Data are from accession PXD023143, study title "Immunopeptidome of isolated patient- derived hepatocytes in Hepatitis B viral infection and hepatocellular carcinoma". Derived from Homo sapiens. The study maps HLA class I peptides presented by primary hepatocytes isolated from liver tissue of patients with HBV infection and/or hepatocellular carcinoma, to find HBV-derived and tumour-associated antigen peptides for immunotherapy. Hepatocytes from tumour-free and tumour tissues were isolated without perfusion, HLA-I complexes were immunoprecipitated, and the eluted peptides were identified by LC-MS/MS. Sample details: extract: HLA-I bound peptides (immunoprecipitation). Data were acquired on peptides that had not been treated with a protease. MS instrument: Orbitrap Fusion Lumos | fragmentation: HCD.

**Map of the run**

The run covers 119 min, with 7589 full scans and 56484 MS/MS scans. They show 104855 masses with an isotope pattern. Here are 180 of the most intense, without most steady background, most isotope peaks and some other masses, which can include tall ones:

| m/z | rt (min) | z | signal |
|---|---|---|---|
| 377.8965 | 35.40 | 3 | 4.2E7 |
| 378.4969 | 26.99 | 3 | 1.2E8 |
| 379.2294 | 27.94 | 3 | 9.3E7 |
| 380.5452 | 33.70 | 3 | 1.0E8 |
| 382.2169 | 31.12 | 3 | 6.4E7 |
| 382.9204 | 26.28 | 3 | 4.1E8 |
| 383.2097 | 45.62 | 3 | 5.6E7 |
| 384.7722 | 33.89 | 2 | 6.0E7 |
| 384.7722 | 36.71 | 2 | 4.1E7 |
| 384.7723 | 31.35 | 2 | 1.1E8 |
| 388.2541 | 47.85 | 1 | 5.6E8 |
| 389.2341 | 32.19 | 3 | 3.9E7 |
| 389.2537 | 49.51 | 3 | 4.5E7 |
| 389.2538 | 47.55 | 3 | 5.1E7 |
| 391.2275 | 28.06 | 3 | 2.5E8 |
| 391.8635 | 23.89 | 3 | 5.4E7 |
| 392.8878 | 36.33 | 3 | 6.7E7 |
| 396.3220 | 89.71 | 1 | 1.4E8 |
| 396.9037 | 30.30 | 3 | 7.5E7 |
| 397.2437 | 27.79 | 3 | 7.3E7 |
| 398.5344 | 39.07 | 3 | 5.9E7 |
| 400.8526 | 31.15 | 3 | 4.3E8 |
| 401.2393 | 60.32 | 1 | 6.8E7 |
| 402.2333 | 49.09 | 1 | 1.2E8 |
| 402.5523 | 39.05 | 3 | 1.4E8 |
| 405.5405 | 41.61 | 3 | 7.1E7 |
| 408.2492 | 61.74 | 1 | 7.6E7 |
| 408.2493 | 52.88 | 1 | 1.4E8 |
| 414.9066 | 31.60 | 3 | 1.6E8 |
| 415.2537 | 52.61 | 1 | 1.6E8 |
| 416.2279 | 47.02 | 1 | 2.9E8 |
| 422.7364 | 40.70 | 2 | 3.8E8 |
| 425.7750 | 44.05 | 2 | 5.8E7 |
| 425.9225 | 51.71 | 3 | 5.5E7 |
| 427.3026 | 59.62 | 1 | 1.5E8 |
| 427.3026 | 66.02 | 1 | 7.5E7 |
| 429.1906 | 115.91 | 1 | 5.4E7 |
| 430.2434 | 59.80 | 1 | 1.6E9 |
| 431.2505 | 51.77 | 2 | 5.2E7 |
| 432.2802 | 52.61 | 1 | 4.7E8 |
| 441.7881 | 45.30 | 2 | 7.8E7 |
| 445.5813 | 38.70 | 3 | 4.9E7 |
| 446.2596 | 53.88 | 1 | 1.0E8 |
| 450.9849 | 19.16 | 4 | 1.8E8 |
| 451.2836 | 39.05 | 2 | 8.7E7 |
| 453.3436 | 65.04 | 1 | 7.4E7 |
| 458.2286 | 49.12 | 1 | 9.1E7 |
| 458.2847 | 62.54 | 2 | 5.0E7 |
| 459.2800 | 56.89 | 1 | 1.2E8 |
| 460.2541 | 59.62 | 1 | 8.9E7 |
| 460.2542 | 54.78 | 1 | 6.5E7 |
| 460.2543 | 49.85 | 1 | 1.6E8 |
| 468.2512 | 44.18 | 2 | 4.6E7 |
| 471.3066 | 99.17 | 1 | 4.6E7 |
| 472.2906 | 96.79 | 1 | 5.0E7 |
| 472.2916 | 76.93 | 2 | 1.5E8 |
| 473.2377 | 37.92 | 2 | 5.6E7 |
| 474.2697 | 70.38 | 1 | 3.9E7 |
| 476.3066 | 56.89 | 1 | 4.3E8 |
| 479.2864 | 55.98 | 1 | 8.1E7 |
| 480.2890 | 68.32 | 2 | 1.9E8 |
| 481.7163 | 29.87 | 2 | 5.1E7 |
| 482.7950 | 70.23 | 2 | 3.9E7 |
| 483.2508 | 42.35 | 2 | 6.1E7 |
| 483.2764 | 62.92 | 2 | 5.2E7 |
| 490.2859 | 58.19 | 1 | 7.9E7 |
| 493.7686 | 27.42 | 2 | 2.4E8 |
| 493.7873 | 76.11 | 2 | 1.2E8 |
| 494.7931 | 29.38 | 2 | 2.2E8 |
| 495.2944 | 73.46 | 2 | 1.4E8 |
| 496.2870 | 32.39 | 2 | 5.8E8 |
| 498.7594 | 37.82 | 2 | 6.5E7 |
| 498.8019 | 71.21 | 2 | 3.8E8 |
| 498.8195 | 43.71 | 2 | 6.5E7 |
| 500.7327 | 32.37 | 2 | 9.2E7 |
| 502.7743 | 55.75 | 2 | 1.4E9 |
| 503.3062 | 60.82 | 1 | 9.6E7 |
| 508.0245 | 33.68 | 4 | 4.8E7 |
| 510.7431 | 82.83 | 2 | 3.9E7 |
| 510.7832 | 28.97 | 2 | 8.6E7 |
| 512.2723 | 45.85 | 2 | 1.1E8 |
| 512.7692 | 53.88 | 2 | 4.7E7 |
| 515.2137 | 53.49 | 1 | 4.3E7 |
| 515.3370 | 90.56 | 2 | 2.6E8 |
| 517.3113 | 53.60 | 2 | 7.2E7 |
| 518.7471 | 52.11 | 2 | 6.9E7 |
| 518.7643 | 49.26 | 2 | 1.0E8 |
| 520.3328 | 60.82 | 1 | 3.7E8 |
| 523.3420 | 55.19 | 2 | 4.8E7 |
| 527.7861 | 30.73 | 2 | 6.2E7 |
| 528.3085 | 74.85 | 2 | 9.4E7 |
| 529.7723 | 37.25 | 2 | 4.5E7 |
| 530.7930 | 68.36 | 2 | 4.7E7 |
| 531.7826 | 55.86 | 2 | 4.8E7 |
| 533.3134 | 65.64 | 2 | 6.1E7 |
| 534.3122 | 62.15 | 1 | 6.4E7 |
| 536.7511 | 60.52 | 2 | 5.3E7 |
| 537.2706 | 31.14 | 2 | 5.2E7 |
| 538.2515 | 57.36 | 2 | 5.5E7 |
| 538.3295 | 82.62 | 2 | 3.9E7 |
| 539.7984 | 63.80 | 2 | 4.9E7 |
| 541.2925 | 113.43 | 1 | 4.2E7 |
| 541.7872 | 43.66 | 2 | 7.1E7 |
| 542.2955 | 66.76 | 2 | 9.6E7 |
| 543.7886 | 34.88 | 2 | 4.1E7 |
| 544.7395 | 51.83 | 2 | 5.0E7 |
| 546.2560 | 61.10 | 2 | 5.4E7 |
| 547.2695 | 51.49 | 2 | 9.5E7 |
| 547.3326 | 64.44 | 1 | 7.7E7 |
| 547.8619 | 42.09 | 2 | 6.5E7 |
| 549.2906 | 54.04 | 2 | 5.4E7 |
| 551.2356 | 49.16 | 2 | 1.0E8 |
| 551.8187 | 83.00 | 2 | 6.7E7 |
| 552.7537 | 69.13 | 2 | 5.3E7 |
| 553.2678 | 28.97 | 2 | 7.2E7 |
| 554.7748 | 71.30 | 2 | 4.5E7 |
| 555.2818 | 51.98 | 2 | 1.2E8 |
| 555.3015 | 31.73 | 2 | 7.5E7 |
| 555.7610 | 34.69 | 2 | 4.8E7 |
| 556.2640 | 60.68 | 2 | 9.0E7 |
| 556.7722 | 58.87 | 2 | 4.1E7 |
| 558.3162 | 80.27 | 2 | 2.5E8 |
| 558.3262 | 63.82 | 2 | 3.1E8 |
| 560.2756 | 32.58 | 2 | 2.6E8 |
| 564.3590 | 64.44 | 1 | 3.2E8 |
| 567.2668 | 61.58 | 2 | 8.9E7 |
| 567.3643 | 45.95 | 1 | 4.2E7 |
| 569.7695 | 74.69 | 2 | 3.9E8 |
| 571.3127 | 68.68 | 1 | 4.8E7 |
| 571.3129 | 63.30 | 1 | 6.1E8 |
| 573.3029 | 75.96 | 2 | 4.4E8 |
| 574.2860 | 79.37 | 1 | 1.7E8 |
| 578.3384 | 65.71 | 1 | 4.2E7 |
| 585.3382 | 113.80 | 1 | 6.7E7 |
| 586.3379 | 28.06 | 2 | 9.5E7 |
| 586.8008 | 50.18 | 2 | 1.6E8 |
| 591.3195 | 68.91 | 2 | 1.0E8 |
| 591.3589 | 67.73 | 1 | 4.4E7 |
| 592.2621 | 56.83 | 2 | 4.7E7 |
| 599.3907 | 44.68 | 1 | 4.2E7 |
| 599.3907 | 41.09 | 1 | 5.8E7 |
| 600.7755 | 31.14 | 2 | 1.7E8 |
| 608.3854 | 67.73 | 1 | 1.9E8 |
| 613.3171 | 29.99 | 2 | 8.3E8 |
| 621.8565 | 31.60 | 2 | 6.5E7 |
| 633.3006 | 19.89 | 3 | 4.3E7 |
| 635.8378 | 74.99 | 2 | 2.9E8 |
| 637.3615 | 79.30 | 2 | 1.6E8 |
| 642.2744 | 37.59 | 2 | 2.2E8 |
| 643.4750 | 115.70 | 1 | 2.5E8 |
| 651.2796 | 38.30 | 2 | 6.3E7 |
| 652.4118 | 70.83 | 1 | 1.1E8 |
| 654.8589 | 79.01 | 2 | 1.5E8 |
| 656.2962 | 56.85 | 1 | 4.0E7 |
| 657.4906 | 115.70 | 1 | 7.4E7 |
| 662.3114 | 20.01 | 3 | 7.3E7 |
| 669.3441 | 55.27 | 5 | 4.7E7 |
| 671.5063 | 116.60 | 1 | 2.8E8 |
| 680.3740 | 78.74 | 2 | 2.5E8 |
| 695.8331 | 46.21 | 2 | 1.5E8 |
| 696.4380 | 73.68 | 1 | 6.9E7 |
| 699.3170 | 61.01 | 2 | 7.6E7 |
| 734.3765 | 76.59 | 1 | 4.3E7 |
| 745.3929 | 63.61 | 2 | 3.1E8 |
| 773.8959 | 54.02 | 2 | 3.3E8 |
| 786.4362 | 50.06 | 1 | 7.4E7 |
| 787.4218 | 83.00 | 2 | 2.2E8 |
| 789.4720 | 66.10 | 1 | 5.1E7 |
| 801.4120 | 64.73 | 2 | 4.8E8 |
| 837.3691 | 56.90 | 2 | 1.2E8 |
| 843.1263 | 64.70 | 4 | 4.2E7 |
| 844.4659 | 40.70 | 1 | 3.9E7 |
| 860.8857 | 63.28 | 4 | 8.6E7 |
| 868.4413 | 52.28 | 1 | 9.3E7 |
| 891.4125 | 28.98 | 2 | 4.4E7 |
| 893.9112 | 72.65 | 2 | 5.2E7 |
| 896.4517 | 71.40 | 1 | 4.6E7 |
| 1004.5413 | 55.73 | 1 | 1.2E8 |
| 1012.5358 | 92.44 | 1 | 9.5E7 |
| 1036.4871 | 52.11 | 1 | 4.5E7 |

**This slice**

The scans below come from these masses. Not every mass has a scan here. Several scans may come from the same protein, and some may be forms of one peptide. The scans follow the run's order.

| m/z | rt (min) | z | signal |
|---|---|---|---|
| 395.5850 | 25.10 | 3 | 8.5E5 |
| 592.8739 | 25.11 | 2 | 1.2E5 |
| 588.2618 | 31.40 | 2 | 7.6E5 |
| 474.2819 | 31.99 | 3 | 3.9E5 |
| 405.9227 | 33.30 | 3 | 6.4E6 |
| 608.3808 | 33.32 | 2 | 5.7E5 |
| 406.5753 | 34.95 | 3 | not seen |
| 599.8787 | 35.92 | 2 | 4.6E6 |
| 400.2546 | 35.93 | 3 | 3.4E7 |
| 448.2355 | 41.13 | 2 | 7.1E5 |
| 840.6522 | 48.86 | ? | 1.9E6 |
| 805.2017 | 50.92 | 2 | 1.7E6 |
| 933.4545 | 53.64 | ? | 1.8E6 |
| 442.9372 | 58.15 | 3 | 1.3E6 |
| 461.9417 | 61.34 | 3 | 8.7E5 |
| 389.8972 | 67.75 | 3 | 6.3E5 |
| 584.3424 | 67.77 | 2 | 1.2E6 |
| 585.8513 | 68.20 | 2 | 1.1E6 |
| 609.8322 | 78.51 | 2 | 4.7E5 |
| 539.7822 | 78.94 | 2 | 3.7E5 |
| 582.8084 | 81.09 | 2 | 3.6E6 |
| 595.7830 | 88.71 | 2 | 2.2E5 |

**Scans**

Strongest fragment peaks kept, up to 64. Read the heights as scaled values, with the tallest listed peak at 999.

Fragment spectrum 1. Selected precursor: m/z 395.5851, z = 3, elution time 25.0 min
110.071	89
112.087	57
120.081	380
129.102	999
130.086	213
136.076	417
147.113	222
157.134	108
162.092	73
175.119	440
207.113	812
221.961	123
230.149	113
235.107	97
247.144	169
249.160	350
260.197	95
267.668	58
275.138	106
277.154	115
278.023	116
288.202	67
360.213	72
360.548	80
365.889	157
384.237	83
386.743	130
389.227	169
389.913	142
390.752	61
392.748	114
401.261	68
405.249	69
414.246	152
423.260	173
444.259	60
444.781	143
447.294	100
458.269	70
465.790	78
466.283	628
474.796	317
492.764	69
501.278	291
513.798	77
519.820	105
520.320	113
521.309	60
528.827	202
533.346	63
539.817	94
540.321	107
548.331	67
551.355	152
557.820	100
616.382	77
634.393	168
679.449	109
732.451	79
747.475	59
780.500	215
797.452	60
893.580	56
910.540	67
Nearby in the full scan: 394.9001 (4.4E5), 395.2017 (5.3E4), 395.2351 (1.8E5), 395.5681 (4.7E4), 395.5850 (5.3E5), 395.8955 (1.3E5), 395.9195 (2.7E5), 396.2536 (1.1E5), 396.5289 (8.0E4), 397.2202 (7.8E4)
Peak labels: 147.113 y1, 260.197 y2, 423.260 y3, 551.355 y4, 679.449 y5, 780.500 y6, 390.752 y6^2, 893.580 y7, 447.294 y7^2, 528.827 y8^2, 405.249 b3, 634.393 b5, 519.820 b8^2, 129.102 y1-H2O, 130.086 y1-NH3, 533.346 y4-H2O, 267.668 y4-NH3^2, 275.138 b2-NH3, 616.382 b5-H2O, 389.913 p-NH3^3, 521.309 internal-TKKY, 136.076 immonium Y, 520.320 b8^2 iso1
Ranking:
#1 KYLTKKYLK (99%)
Source protein: Large ribosomal subunit protein eL22 (RPL22, P35268) (or a close relative)

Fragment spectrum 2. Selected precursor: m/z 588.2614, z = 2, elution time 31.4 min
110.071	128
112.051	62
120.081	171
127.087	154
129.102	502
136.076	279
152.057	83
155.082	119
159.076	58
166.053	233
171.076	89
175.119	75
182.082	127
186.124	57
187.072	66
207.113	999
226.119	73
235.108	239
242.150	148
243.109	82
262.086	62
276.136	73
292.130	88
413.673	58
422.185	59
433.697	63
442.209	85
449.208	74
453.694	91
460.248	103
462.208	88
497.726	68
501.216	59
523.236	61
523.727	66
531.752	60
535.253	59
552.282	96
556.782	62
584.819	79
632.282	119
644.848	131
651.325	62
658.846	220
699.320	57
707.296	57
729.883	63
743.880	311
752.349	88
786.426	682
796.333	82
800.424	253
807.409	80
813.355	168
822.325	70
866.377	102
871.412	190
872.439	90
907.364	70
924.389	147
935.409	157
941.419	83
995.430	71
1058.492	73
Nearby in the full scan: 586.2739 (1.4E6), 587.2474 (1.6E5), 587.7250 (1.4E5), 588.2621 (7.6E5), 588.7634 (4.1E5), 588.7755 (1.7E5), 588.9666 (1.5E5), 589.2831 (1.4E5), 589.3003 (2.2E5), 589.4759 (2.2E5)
Peak labels: 182.082 y1, 552.282 y4, 699.320 y5, 813.355 y6, 941.419 y7, 235.108 b2, 752.349 b6, 866.377 b7, 433.697 b7^2, 497.726 b8^2, 292.130 y2-H2O, 535.253 y4-NH3, 796.333 y6-NH3, 924.389 y7-NH3, 207.113 a2, 120.081 immonium F, 136.076 immonium Y
Ranking:
#1 SFQNM(+15.99)KNQY (99%)
Source protein: YLP motif-containing protein 1 (YLPM1, P49750)

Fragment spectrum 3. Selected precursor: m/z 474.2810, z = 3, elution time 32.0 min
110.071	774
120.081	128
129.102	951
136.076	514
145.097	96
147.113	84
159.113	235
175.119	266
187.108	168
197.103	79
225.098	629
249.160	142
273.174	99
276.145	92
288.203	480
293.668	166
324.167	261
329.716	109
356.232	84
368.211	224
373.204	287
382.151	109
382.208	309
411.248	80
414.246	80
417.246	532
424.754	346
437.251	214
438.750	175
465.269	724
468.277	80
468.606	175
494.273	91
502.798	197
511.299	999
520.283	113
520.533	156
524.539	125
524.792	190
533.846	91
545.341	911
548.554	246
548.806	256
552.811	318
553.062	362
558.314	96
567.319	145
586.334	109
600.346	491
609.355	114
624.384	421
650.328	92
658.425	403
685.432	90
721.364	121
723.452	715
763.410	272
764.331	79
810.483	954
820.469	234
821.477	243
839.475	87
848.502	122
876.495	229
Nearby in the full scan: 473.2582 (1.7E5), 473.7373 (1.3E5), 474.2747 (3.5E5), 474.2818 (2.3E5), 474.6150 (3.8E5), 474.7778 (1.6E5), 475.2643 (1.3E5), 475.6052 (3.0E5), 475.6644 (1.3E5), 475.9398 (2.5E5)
Peak labels: 175.119 y1, 288.203 y2, 417.246 y3, 545.341 y4, 273.174 y4^2, 658.425 y5, 329.716 y5^2, 411.248 y6^2, 187.108 b2, 600.346 b5, 763.410 b6, 382.208 b6^2, 876.495 b7, 438.750 b7^2, 502.798 b8^2, 567.319 b9^2, 609.355 y9-NH3^2, 373.204 b6-H2O^2, 558.314 b9-H2O^2, 159.113 a2, 848.502 a7, 468.277 p-H2O^3, 468.606 p-NH3^3, 414.246 internal-REK, 136.076 immonium Y
Ranking:
#1 SVREKYLKEIR (99%)
Source protein: WASH complex subunit 4 (WASHC4, Q2M389)

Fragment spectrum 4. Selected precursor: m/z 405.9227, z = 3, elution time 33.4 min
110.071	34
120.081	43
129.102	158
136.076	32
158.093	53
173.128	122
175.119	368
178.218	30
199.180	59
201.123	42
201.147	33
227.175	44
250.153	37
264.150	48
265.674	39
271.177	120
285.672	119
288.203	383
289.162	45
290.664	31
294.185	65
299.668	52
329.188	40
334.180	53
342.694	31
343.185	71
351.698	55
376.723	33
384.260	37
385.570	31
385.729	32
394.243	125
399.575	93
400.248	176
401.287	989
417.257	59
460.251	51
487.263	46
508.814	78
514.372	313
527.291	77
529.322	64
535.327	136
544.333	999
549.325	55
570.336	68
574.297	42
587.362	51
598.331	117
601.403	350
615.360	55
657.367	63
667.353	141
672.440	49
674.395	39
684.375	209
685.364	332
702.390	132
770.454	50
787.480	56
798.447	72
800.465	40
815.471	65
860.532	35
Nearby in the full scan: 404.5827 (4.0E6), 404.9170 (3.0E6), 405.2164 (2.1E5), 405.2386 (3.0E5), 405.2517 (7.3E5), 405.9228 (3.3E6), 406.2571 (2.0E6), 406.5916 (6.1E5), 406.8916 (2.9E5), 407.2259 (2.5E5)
Peak labels: 175.119 y1, 288.203 y2, 401.287 y3, 201.147 y3^2, 514.372 y4, 601.403 y5, 672.440 y6, 508.814 y9^2, 544.333 y10^2, 615.360 b6, 702.390 b7, 351.698 b7^2, 815.471 b8, 158.093 y1-NH3, 271.177 y2-NH3, 384.260 y3-NH3, 535.327 y10-H2O^2, 527.291 b5-NH3, 264.150 b5-NH3^2, 598.331 b6-NH3, 299.668 b6-NH3^2, 684.375 b7-H2O, 685.364 b7-NH3, 342.694 b7-H2O^2, 343.185 b7-NH3^2, 798.447 b8-NH3, 587.362 a6, 674.395 a7, 787.480 a8, 400.248 p-NH3^3, 173.128 internal-SI-CO, 199.180 internal-II-CO, 201.123 internal-SI, 227.175 internal-II
Ranking:
#1 KARTSASIILR (99%)
Source protein: T-complex protein 1 subunit alpha (TCP1, P17987)

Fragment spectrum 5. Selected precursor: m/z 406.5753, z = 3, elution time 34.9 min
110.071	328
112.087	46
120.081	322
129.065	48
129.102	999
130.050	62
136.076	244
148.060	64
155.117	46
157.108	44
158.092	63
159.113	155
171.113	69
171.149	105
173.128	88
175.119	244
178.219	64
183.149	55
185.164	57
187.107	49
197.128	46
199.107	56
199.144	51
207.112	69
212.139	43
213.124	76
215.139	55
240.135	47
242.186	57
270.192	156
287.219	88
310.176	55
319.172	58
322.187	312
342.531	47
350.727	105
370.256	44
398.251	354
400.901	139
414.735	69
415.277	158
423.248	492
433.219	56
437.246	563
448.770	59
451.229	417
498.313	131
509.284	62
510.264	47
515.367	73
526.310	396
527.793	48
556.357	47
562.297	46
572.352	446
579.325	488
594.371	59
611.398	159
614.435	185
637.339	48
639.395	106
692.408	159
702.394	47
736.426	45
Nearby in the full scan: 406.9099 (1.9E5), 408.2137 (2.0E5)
Peak labels: 175.119 y1, 322.187 y2, 451.229 y3, 579.325 y4, 692.408 y5, 270.192 b2, 398.251 b3, 526.310 b4, 639.395 b5, 448.770 b7^2, 157.108 y1-H2O, 158.092 y1-NH3, 433.219 y3-H2O, 562.297 y4-NH3, 509.284 b4-NH3, 370.256 a3, 498.313 a4, 611.398 a5, 400.901 p-NH3^3, 112.087 immonium R-NH3, 120.081 immonium F
Ranking:
#1 RLQQLKEFR (99%)
Source protein: Threonine--tRNA ligase 1, cytoplasmic (TARS1, P26639)

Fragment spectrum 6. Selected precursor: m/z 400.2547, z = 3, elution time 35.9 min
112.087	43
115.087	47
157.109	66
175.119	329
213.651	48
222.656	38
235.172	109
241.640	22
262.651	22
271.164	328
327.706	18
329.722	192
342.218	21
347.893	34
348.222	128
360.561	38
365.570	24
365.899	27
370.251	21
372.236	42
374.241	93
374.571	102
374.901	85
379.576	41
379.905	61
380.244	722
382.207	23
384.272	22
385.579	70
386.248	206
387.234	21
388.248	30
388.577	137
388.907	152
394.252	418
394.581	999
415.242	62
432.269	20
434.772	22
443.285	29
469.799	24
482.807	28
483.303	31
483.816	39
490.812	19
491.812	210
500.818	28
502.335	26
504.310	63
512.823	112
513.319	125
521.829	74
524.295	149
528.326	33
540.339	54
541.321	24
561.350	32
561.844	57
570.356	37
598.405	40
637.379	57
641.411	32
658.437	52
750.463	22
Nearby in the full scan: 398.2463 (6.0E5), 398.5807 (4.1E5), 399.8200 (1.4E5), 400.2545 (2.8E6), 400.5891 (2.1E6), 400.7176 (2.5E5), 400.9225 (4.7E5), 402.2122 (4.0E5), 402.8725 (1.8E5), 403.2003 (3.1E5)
Peak labels: 175.119 y1, 432.269 y3, 658.437 y5, 329.722 y5^2, 387.234 y6^2, 521.829 y8^2, 348.222 y8^3, 213.651 b3^2, 541.321 b4, 271.164 b4^2, 327.706 b5^2, 434.772 b7^2, 512.823 b8^2, 157.109 y1-H2O, 415.242 y3-NH3, 528.326 y4-NH3, 641.411 y5-NH3, 513.319 y8-NH3^2, 524.295 b4-NH3, 262.651 b4-NH3^2, 637.379 b5-NH3, 750.463 b6-NH3, 504.310 b8-NH3^2, 394.252 p-H2O^3, 394.581 p-NH3^3, 112.087 immonium R-NH3
Ranking:
#1 RLRDLLTRR (99%)
Source protein: Delta(3,5)-Delta(2,4)-dienoyl-CoA isomerase, mitochondrial (ECH1, Q13011)

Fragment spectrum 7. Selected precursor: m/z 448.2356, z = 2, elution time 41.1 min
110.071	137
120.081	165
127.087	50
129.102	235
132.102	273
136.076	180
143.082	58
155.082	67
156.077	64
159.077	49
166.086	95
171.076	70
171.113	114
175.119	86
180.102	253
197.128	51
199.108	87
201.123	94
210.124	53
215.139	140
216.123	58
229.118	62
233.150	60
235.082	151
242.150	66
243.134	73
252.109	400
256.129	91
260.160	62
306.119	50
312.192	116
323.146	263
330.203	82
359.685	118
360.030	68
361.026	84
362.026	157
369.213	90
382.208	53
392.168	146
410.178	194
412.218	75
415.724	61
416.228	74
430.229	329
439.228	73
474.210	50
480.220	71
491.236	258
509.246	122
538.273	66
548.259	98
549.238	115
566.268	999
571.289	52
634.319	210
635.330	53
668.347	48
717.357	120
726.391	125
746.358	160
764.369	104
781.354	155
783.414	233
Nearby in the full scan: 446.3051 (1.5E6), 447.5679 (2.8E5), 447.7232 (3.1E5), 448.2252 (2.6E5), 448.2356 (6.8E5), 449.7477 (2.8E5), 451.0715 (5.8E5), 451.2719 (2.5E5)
Peak labels: 132.102 y1, 233.150 y2, 330.203 y3, 252.109 b2, 323.146 b3, 410.178 b4, 509.246 b5, 566.268 b6, 764.369 b8, 215.139 y2-H2O, 312.192 y3-H2O, 369.213 y4-H2O, 382.208 y8-H2O^2, 235.082 b2-NH3, 306.119 b3-NH3, 392.168 b4-H2O, 491.236 b5-H2O, 548.259 b6-H2O, 549.238 b6-NH3, 746.358 b8-H2O, 538.273 a6, 439.228 p-H2O^2, 127.087 internal-GP-CO, 155.082 internal-GP, 159.077 internal-AS, 171.113 internal-PT-CO, 199.108 internal-PT, 256.129 internal-GPT, 110.071 immonium H
Ranking:
#1 NHASVGPTL (99%)
Source protein: Olfactomedin-like protein 2B (OLFML2B, Q68BL8)

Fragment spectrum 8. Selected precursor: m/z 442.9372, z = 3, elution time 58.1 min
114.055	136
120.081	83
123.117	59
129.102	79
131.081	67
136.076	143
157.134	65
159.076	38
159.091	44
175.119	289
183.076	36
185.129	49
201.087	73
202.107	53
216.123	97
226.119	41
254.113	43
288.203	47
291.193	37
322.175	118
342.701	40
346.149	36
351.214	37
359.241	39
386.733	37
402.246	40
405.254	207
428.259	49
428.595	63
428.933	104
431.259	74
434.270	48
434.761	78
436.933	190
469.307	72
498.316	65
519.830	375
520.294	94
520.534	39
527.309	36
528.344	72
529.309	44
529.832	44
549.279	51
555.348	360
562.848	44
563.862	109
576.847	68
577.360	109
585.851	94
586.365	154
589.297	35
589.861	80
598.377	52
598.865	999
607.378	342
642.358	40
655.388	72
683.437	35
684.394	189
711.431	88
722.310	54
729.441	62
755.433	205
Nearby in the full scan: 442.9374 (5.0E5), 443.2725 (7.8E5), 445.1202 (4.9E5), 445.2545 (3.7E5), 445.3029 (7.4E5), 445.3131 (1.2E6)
Peak labels: 175.119 y1, 288.203 y2, 528.344 y8^2, 563.862 y9^2, 607.378 y10^2, 405.254 y10^3, 114.055 b1, 201.087 b2, 642.358 b6, 576.847 b10^2, 469.307 y7-NH3^2, 519.830 y8-NH3^2, 555.348 y9-NH3^2, 598.377 y10-H2O^2, 598.865 y10-NH3^2, 183.076 b2-H2O, 254.113 b3-H2O, 436.933 p-H2O^3, 131.081 internal-SA-CO, 159.076 internal-SA
Ranking:
#1 (+42.01)-ASATRLIQRLR (99%)
Source protein: NADH dehydrogenase [ubiquinone] 1 alpha subcomplex subunit 7 (NDUFA7, O95182)

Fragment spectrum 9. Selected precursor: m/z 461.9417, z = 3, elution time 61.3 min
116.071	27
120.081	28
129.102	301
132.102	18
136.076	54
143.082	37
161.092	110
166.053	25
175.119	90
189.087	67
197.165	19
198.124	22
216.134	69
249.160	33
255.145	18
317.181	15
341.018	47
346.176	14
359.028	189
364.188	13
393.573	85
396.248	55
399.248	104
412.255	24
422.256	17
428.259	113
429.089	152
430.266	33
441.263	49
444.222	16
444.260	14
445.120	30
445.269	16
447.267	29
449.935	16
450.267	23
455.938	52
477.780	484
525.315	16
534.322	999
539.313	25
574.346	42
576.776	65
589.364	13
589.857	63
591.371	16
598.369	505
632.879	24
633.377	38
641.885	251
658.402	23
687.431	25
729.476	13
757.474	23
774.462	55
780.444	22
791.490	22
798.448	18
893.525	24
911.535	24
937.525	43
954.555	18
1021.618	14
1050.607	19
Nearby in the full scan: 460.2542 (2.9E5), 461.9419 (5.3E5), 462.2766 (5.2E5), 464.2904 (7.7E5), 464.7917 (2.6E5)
Peak labels: 175.119 y1, 591.371 y4, 791.490 y6, 396.248 y6^2, 954.555 y7, 477.780 y7^2, 534.322 y8^2, 598.369 y9^2, 399.248 y9^3, 641.885 y10^2, 428.259 y10^3, 189.087 b2, 317.181 b3, 430.266 b4, 574.346 y4-NH3, 687.431 y5-NH3, 774.462 y6-NH3, 937.525 y7-NH3, 1050.607 y8-NH3, 525.315 y8-H2O^2, 589.364 y9-H2O^2, 589.857 y9-NH3^2, 632.879 y10-H2O^2, 633.377 y10-NH3^2, 412.255 b4-H2O, 161.092 a2, 455.938 p-H2O^3, 198.124 internal-SK-H2O, 216.134 internal-SK, 346.176 internal-LYS-H2O, 364.188 internal-LYS, 120.081 immonium F, 136.076 immonium Y
Ranking:
#1 TSKLYSLLFRR (99%)
Source protein: Cytochrome b-c1 complex subunit 9 (UQCR10, Q9UDW1)

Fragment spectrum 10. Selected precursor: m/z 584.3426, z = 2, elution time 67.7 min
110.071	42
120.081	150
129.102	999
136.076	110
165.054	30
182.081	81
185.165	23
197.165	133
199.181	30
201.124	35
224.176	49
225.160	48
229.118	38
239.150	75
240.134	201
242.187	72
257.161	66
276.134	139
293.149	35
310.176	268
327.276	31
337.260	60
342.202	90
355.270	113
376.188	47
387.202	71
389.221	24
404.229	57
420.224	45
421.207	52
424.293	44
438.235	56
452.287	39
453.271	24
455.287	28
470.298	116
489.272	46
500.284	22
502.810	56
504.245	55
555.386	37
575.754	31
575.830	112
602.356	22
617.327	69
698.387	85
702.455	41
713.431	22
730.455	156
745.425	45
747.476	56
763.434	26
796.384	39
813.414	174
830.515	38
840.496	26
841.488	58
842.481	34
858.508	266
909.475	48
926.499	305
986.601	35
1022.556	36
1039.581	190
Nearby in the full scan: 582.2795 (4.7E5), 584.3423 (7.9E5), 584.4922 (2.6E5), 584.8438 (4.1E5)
Peak labels: 182.081 y1, 310.176 y2, 438.235 y3, 698.387 y5, 813.414 y6, 926.499 y7, 1039.581 y8, 242.187 b2, 355.270 b3, 470.298 b4, 730.455 b6, 858.508 b7, 986.601 b8, 293.149 y2-NH3, 420.224 y3-H2O, 421.207 y3-NH3, 796.384 y6-NH3, 909.475 y7-NH3, 1022.556 y8-NH3, 224.176 b2-H2O, 225.160 b2-NH3, 337.260 b3-H2O, 452.287 b4-H2O, 453.271 b4-NH3, 840.496 b7-H2O, 841.488 b7-NH3, 327.276 a3, 702.455 a6, 830.515 a7, 575.830 p-NH3^2, 201.124 internal-ID-CO, 229.118 internal-ID, 257.161 internal-QK, 276.134 internal-FQ, 342.202 internal-LID, 376.188 internal-DIF, 389.221 internal-IFQ, 404.229 internal-FQK, 455.287 internal-LIDI, 489.272 internal-IDIF, 504.245 internal-DIFQ, 120.081 immonium F, 136.076 immonium Y
Ranking:
#1 KLIDIFQKY (99%)
Source protein: Cyclic GMP-AMP phosphodiesterase SMPDL3A (SMPDL3A, Q92484)

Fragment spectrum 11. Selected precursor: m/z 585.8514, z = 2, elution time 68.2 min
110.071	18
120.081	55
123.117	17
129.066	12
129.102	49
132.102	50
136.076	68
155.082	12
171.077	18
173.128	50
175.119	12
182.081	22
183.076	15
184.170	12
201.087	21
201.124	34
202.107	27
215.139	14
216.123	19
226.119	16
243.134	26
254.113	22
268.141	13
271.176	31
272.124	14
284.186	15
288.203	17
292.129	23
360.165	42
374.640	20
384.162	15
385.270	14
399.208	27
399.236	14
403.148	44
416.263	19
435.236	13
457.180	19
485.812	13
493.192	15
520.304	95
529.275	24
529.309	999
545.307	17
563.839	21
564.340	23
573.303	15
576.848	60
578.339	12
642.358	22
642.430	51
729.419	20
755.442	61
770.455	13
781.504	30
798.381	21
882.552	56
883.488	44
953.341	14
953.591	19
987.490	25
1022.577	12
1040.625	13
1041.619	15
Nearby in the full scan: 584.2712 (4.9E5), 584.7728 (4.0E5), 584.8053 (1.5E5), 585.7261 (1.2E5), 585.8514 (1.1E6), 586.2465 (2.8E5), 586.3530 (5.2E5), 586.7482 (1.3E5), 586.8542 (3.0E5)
Compared with scan 8, the neutral mass is about 156.10 Da lighter. Recurring here: that scan's b2 and b6. Moved by the same mass, divided by the ion's charge: that scan's y2 to 132.102 (y1 here), y9^2 to 485.812 (y8^2 here).
Peak labels: 132.102 y1, 288.203 y2, 416.263 y3, 642.430 y5, 485.812 y8^2, 201.087 b2, 272.124 b3, 529.275 b5, 642.358 b6, 755.442 b7, 520.304 b9^2, 271.176 y2-NH3, 399.236 y3-NH3, 781.504 y6-NH3, 882.552 y7-NH3, 953.591 y8-NH3, 1040.625 y9-NH3, 183.076 b2-H2O, 254.113 b3-H2O, 1022.577 b9-NH3, 576.848 p-H2O^2, 1041.619 y9-NH3 iso1
Ranking:
#1 (+42.01)-ASATRLIQRL (99%)
Source protein: NADH dehydrogenase [ubiquinone] 1 alpha subcomplex subunit 7 (NDUFA7, O95182)

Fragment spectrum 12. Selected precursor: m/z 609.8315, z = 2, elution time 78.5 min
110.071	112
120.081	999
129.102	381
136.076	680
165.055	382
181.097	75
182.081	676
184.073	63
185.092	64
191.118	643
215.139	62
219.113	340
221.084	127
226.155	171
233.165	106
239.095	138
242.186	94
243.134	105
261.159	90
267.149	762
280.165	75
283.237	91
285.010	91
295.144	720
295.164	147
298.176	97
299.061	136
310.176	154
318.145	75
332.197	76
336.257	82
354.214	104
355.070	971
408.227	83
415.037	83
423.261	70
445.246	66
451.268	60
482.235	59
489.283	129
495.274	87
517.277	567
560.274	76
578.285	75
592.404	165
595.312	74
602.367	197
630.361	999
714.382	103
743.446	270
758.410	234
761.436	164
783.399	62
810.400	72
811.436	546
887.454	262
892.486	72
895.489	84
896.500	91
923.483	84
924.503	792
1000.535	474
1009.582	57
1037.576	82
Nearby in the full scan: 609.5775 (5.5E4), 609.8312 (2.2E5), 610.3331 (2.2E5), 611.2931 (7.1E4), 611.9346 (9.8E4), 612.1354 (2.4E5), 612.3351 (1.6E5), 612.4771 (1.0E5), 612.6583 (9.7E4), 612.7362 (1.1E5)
Peak labels: 182.081 y1, 295.164 y2, 714.382 y6, 811.436 y7, 295.144 b2, 408.227 b3, 761.436 b7, 924.503 b8, 1037.576 b9, 267.149 a2, 896.500 a8, 1009.582 a9, 354.214 internal-PKGA, 517.277 internal-PKGAY, 630.361 internal-PKGAYI, 120.081 immonium F, 136.076 immonium Y
Ranking:
#1 FFLPKGAYIY (99%)
Source protein: Threonine--tRNA ligase 1, cytoplasmic (TARS1, P26639)

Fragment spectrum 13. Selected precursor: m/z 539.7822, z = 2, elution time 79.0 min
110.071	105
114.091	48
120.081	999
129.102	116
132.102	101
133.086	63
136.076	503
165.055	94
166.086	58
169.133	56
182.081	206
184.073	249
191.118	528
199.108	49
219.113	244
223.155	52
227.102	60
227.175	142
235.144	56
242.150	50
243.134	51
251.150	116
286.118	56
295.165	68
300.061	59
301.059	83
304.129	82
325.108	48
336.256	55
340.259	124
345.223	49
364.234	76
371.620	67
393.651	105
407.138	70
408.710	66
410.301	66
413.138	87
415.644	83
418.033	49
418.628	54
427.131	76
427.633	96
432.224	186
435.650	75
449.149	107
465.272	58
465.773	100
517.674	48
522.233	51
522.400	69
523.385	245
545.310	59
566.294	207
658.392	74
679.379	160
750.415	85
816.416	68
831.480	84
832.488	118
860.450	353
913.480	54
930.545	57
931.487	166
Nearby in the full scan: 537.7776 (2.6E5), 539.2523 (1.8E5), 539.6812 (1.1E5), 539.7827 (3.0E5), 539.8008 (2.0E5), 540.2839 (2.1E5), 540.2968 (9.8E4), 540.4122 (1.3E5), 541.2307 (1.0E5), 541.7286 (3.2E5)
Peak labels: 182.081 y1, 295.165 y2, 432.224 y3, 545.310 y4, 658.392 y5, 860.450 y7, 931.487 y8, 219.113 b2, 913.480 y8-H2O, 191.118 a2, 223.155 internal-LH-CO, 227.175 internal-LL, 251.150 internal-LH, 364.234 internal-LLH, 110.071 immonium H, 120.081 immonium F, 136.076 immonium Y
Ranking:
#1 FASDLLHLY (99%)
Source protein: Monocarboxylate transporter 11 (SLC16A11, Q8NCK7)

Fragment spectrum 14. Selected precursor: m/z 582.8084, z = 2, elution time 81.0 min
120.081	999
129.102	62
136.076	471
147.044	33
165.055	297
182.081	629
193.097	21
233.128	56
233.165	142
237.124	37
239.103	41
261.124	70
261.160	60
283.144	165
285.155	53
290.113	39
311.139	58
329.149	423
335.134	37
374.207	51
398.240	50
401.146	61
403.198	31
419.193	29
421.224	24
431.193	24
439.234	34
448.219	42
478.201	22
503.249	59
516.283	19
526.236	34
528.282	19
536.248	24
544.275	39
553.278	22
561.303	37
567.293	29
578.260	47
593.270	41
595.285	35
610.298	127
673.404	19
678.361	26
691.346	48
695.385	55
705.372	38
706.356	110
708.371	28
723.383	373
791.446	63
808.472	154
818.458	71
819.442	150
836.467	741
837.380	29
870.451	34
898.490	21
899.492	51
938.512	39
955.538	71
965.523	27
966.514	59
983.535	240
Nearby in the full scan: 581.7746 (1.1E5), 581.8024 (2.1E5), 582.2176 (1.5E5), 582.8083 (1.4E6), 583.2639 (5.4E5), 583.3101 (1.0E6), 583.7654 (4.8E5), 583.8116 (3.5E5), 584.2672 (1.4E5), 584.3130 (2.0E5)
Peak labels: 182.081 y1, 329.149 y2, 439.234 b3, 553.278 b4, 610.298 b5, 723.383 b6, 836.467 b7, 983.535 b8, 311.139 y2-H2O, 421.224 b3-H2O, 536.248 b4-NH3, 593.270 b5-NH3, 705.372 b6-H2O, 706.356 b6-NH3, 818.458 b7-H2O, 819.442 b7-NH3, 965.523 b8-H2O, 966.514 b8-NH3, 695.385 a6, 808.472 a7, 955.538 a8, 233.165 internal-LF-CO, 261.160 internal-LF, 285.155 internal-NGL, 335.134 internal-YNG, 398.240 internal-NGLL, 448.219 internal-YNGL, 120.081 immonium F, 136.076 immonium Y
Ranking:
#1 KFYNGLLFY (99%)
Source protein: WASH complex subunit 4 (WASHC4, Q2M389)

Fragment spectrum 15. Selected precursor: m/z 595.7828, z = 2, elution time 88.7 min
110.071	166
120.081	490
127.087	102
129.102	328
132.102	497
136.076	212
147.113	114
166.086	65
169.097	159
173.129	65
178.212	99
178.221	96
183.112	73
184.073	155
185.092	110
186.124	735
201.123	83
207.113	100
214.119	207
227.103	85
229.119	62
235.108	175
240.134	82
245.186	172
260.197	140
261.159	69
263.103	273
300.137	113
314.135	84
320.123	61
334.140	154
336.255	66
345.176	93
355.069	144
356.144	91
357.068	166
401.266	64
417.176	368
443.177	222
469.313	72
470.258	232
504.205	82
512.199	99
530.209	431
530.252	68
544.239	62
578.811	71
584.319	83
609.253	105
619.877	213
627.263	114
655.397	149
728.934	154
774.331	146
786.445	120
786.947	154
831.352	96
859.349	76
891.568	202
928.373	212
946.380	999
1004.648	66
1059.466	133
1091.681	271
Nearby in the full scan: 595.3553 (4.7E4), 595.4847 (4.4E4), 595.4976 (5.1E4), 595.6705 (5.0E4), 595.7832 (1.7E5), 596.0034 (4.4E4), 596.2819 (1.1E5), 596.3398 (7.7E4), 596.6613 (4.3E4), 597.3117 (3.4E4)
Peak labels: 132.102 y1, 245.186 y2, 185.092 b2, 314.135 b3, 443.177 b4, 530.209 b5, 627.263 b6, 774.331 b7, 831.352 b8, 946.380 b9, 1059.466 b10, 512.199 b5-H2O, 609.253 b6-H2O, 928.373 b9-H2O, 320.123 internal-FGD, 356.144 internal-PEE, 417.176 internal-PFGD, 120.081 immonium F
Ranking:
#1 SPEESPFGDLL (99%)
Source protein: Glucose-induced degradation protein 8 homolog (GID8, Q9NWU2)

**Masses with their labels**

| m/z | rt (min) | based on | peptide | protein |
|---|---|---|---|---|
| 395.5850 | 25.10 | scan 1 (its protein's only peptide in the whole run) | KYLTKKYLK | RPL22 (or a close relative) (rests on one peptide) |
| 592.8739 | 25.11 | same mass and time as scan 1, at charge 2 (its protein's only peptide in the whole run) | KYLTKKYLK | RPL22 (or a close relative) (rests on one peptide) |
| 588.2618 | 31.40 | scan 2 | SFQNM(+15.99)KNQY | YLPM1 |
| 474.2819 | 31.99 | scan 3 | SVREKYLKEIR | WASHC4 |
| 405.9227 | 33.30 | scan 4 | KARTSASIILR | TCP1 |
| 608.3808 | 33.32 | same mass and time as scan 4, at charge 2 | KARTSASIILR | TCP1 |
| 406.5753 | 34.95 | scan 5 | RLQQLKEFR | TARS1 |
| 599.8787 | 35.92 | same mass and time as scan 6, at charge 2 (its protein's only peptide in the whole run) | RLRDLLTRR | ECH1 (rests on one peptide) |
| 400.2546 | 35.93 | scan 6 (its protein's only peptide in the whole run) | RLRDLLTRR | ECH1 (rests on one peptide) |
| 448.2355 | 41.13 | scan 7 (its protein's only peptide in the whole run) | NHASVGPTL | OLFML2B (rests on one peptide) |
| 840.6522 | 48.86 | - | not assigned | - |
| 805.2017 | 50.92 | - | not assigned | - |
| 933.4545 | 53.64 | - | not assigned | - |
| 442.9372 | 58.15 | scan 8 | (+42.01)-ASATRLIQRLR | NDUFA7 |
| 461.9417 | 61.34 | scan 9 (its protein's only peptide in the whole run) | TSKLYSLLFRR | UQCR10 (rests on one peptide) |
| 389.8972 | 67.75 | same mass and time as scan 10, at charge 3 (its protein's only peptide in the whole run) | KLIDIFQKY | SMPDL3A (rests on one peptide) |
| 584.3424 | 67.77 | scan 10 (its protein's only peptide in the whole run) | KLIDIFQKY | SMPDL3A (rests on one peptide) |
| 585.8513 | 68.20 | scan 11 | (+42.01)-ASATRLIQRL | NDUFA7 |
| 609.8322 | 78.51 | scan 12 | FFLPKGAYIY | TARS1 |
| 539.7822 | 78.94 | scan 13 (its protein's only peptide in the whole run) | FASDLLHLY | SLC16A11 (rests on one peptide) |
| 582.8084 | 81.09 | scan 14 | KFYNGLLFY | WASHC4 |
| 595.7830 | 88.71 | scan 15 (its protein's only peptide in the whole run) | SPEESPFGDLL | GID8 (rests on one peptide) |

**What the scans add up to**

- Scans 3 and 14: 2 peptides of WASH complex subunit 4 (WASHC4, Q2M389). These scans cover residues 111-119 and 1075-1085 of its 1173 residues.
- Scans 5 and 12: 2 peptides of Threonine--tRNA ligase 1, cytoplasmic (TARS1, P26639). These scans cover residues 344-353 and 707-715 of its 723 residues.
- Scans 8 and 11: 2 peptides of NADH dehydrogenase [ubiquinone] 1 alpha subcomplex subunit 7 (NDUFA7, O95182). These scans cover residues 2-12 of its 113 residues.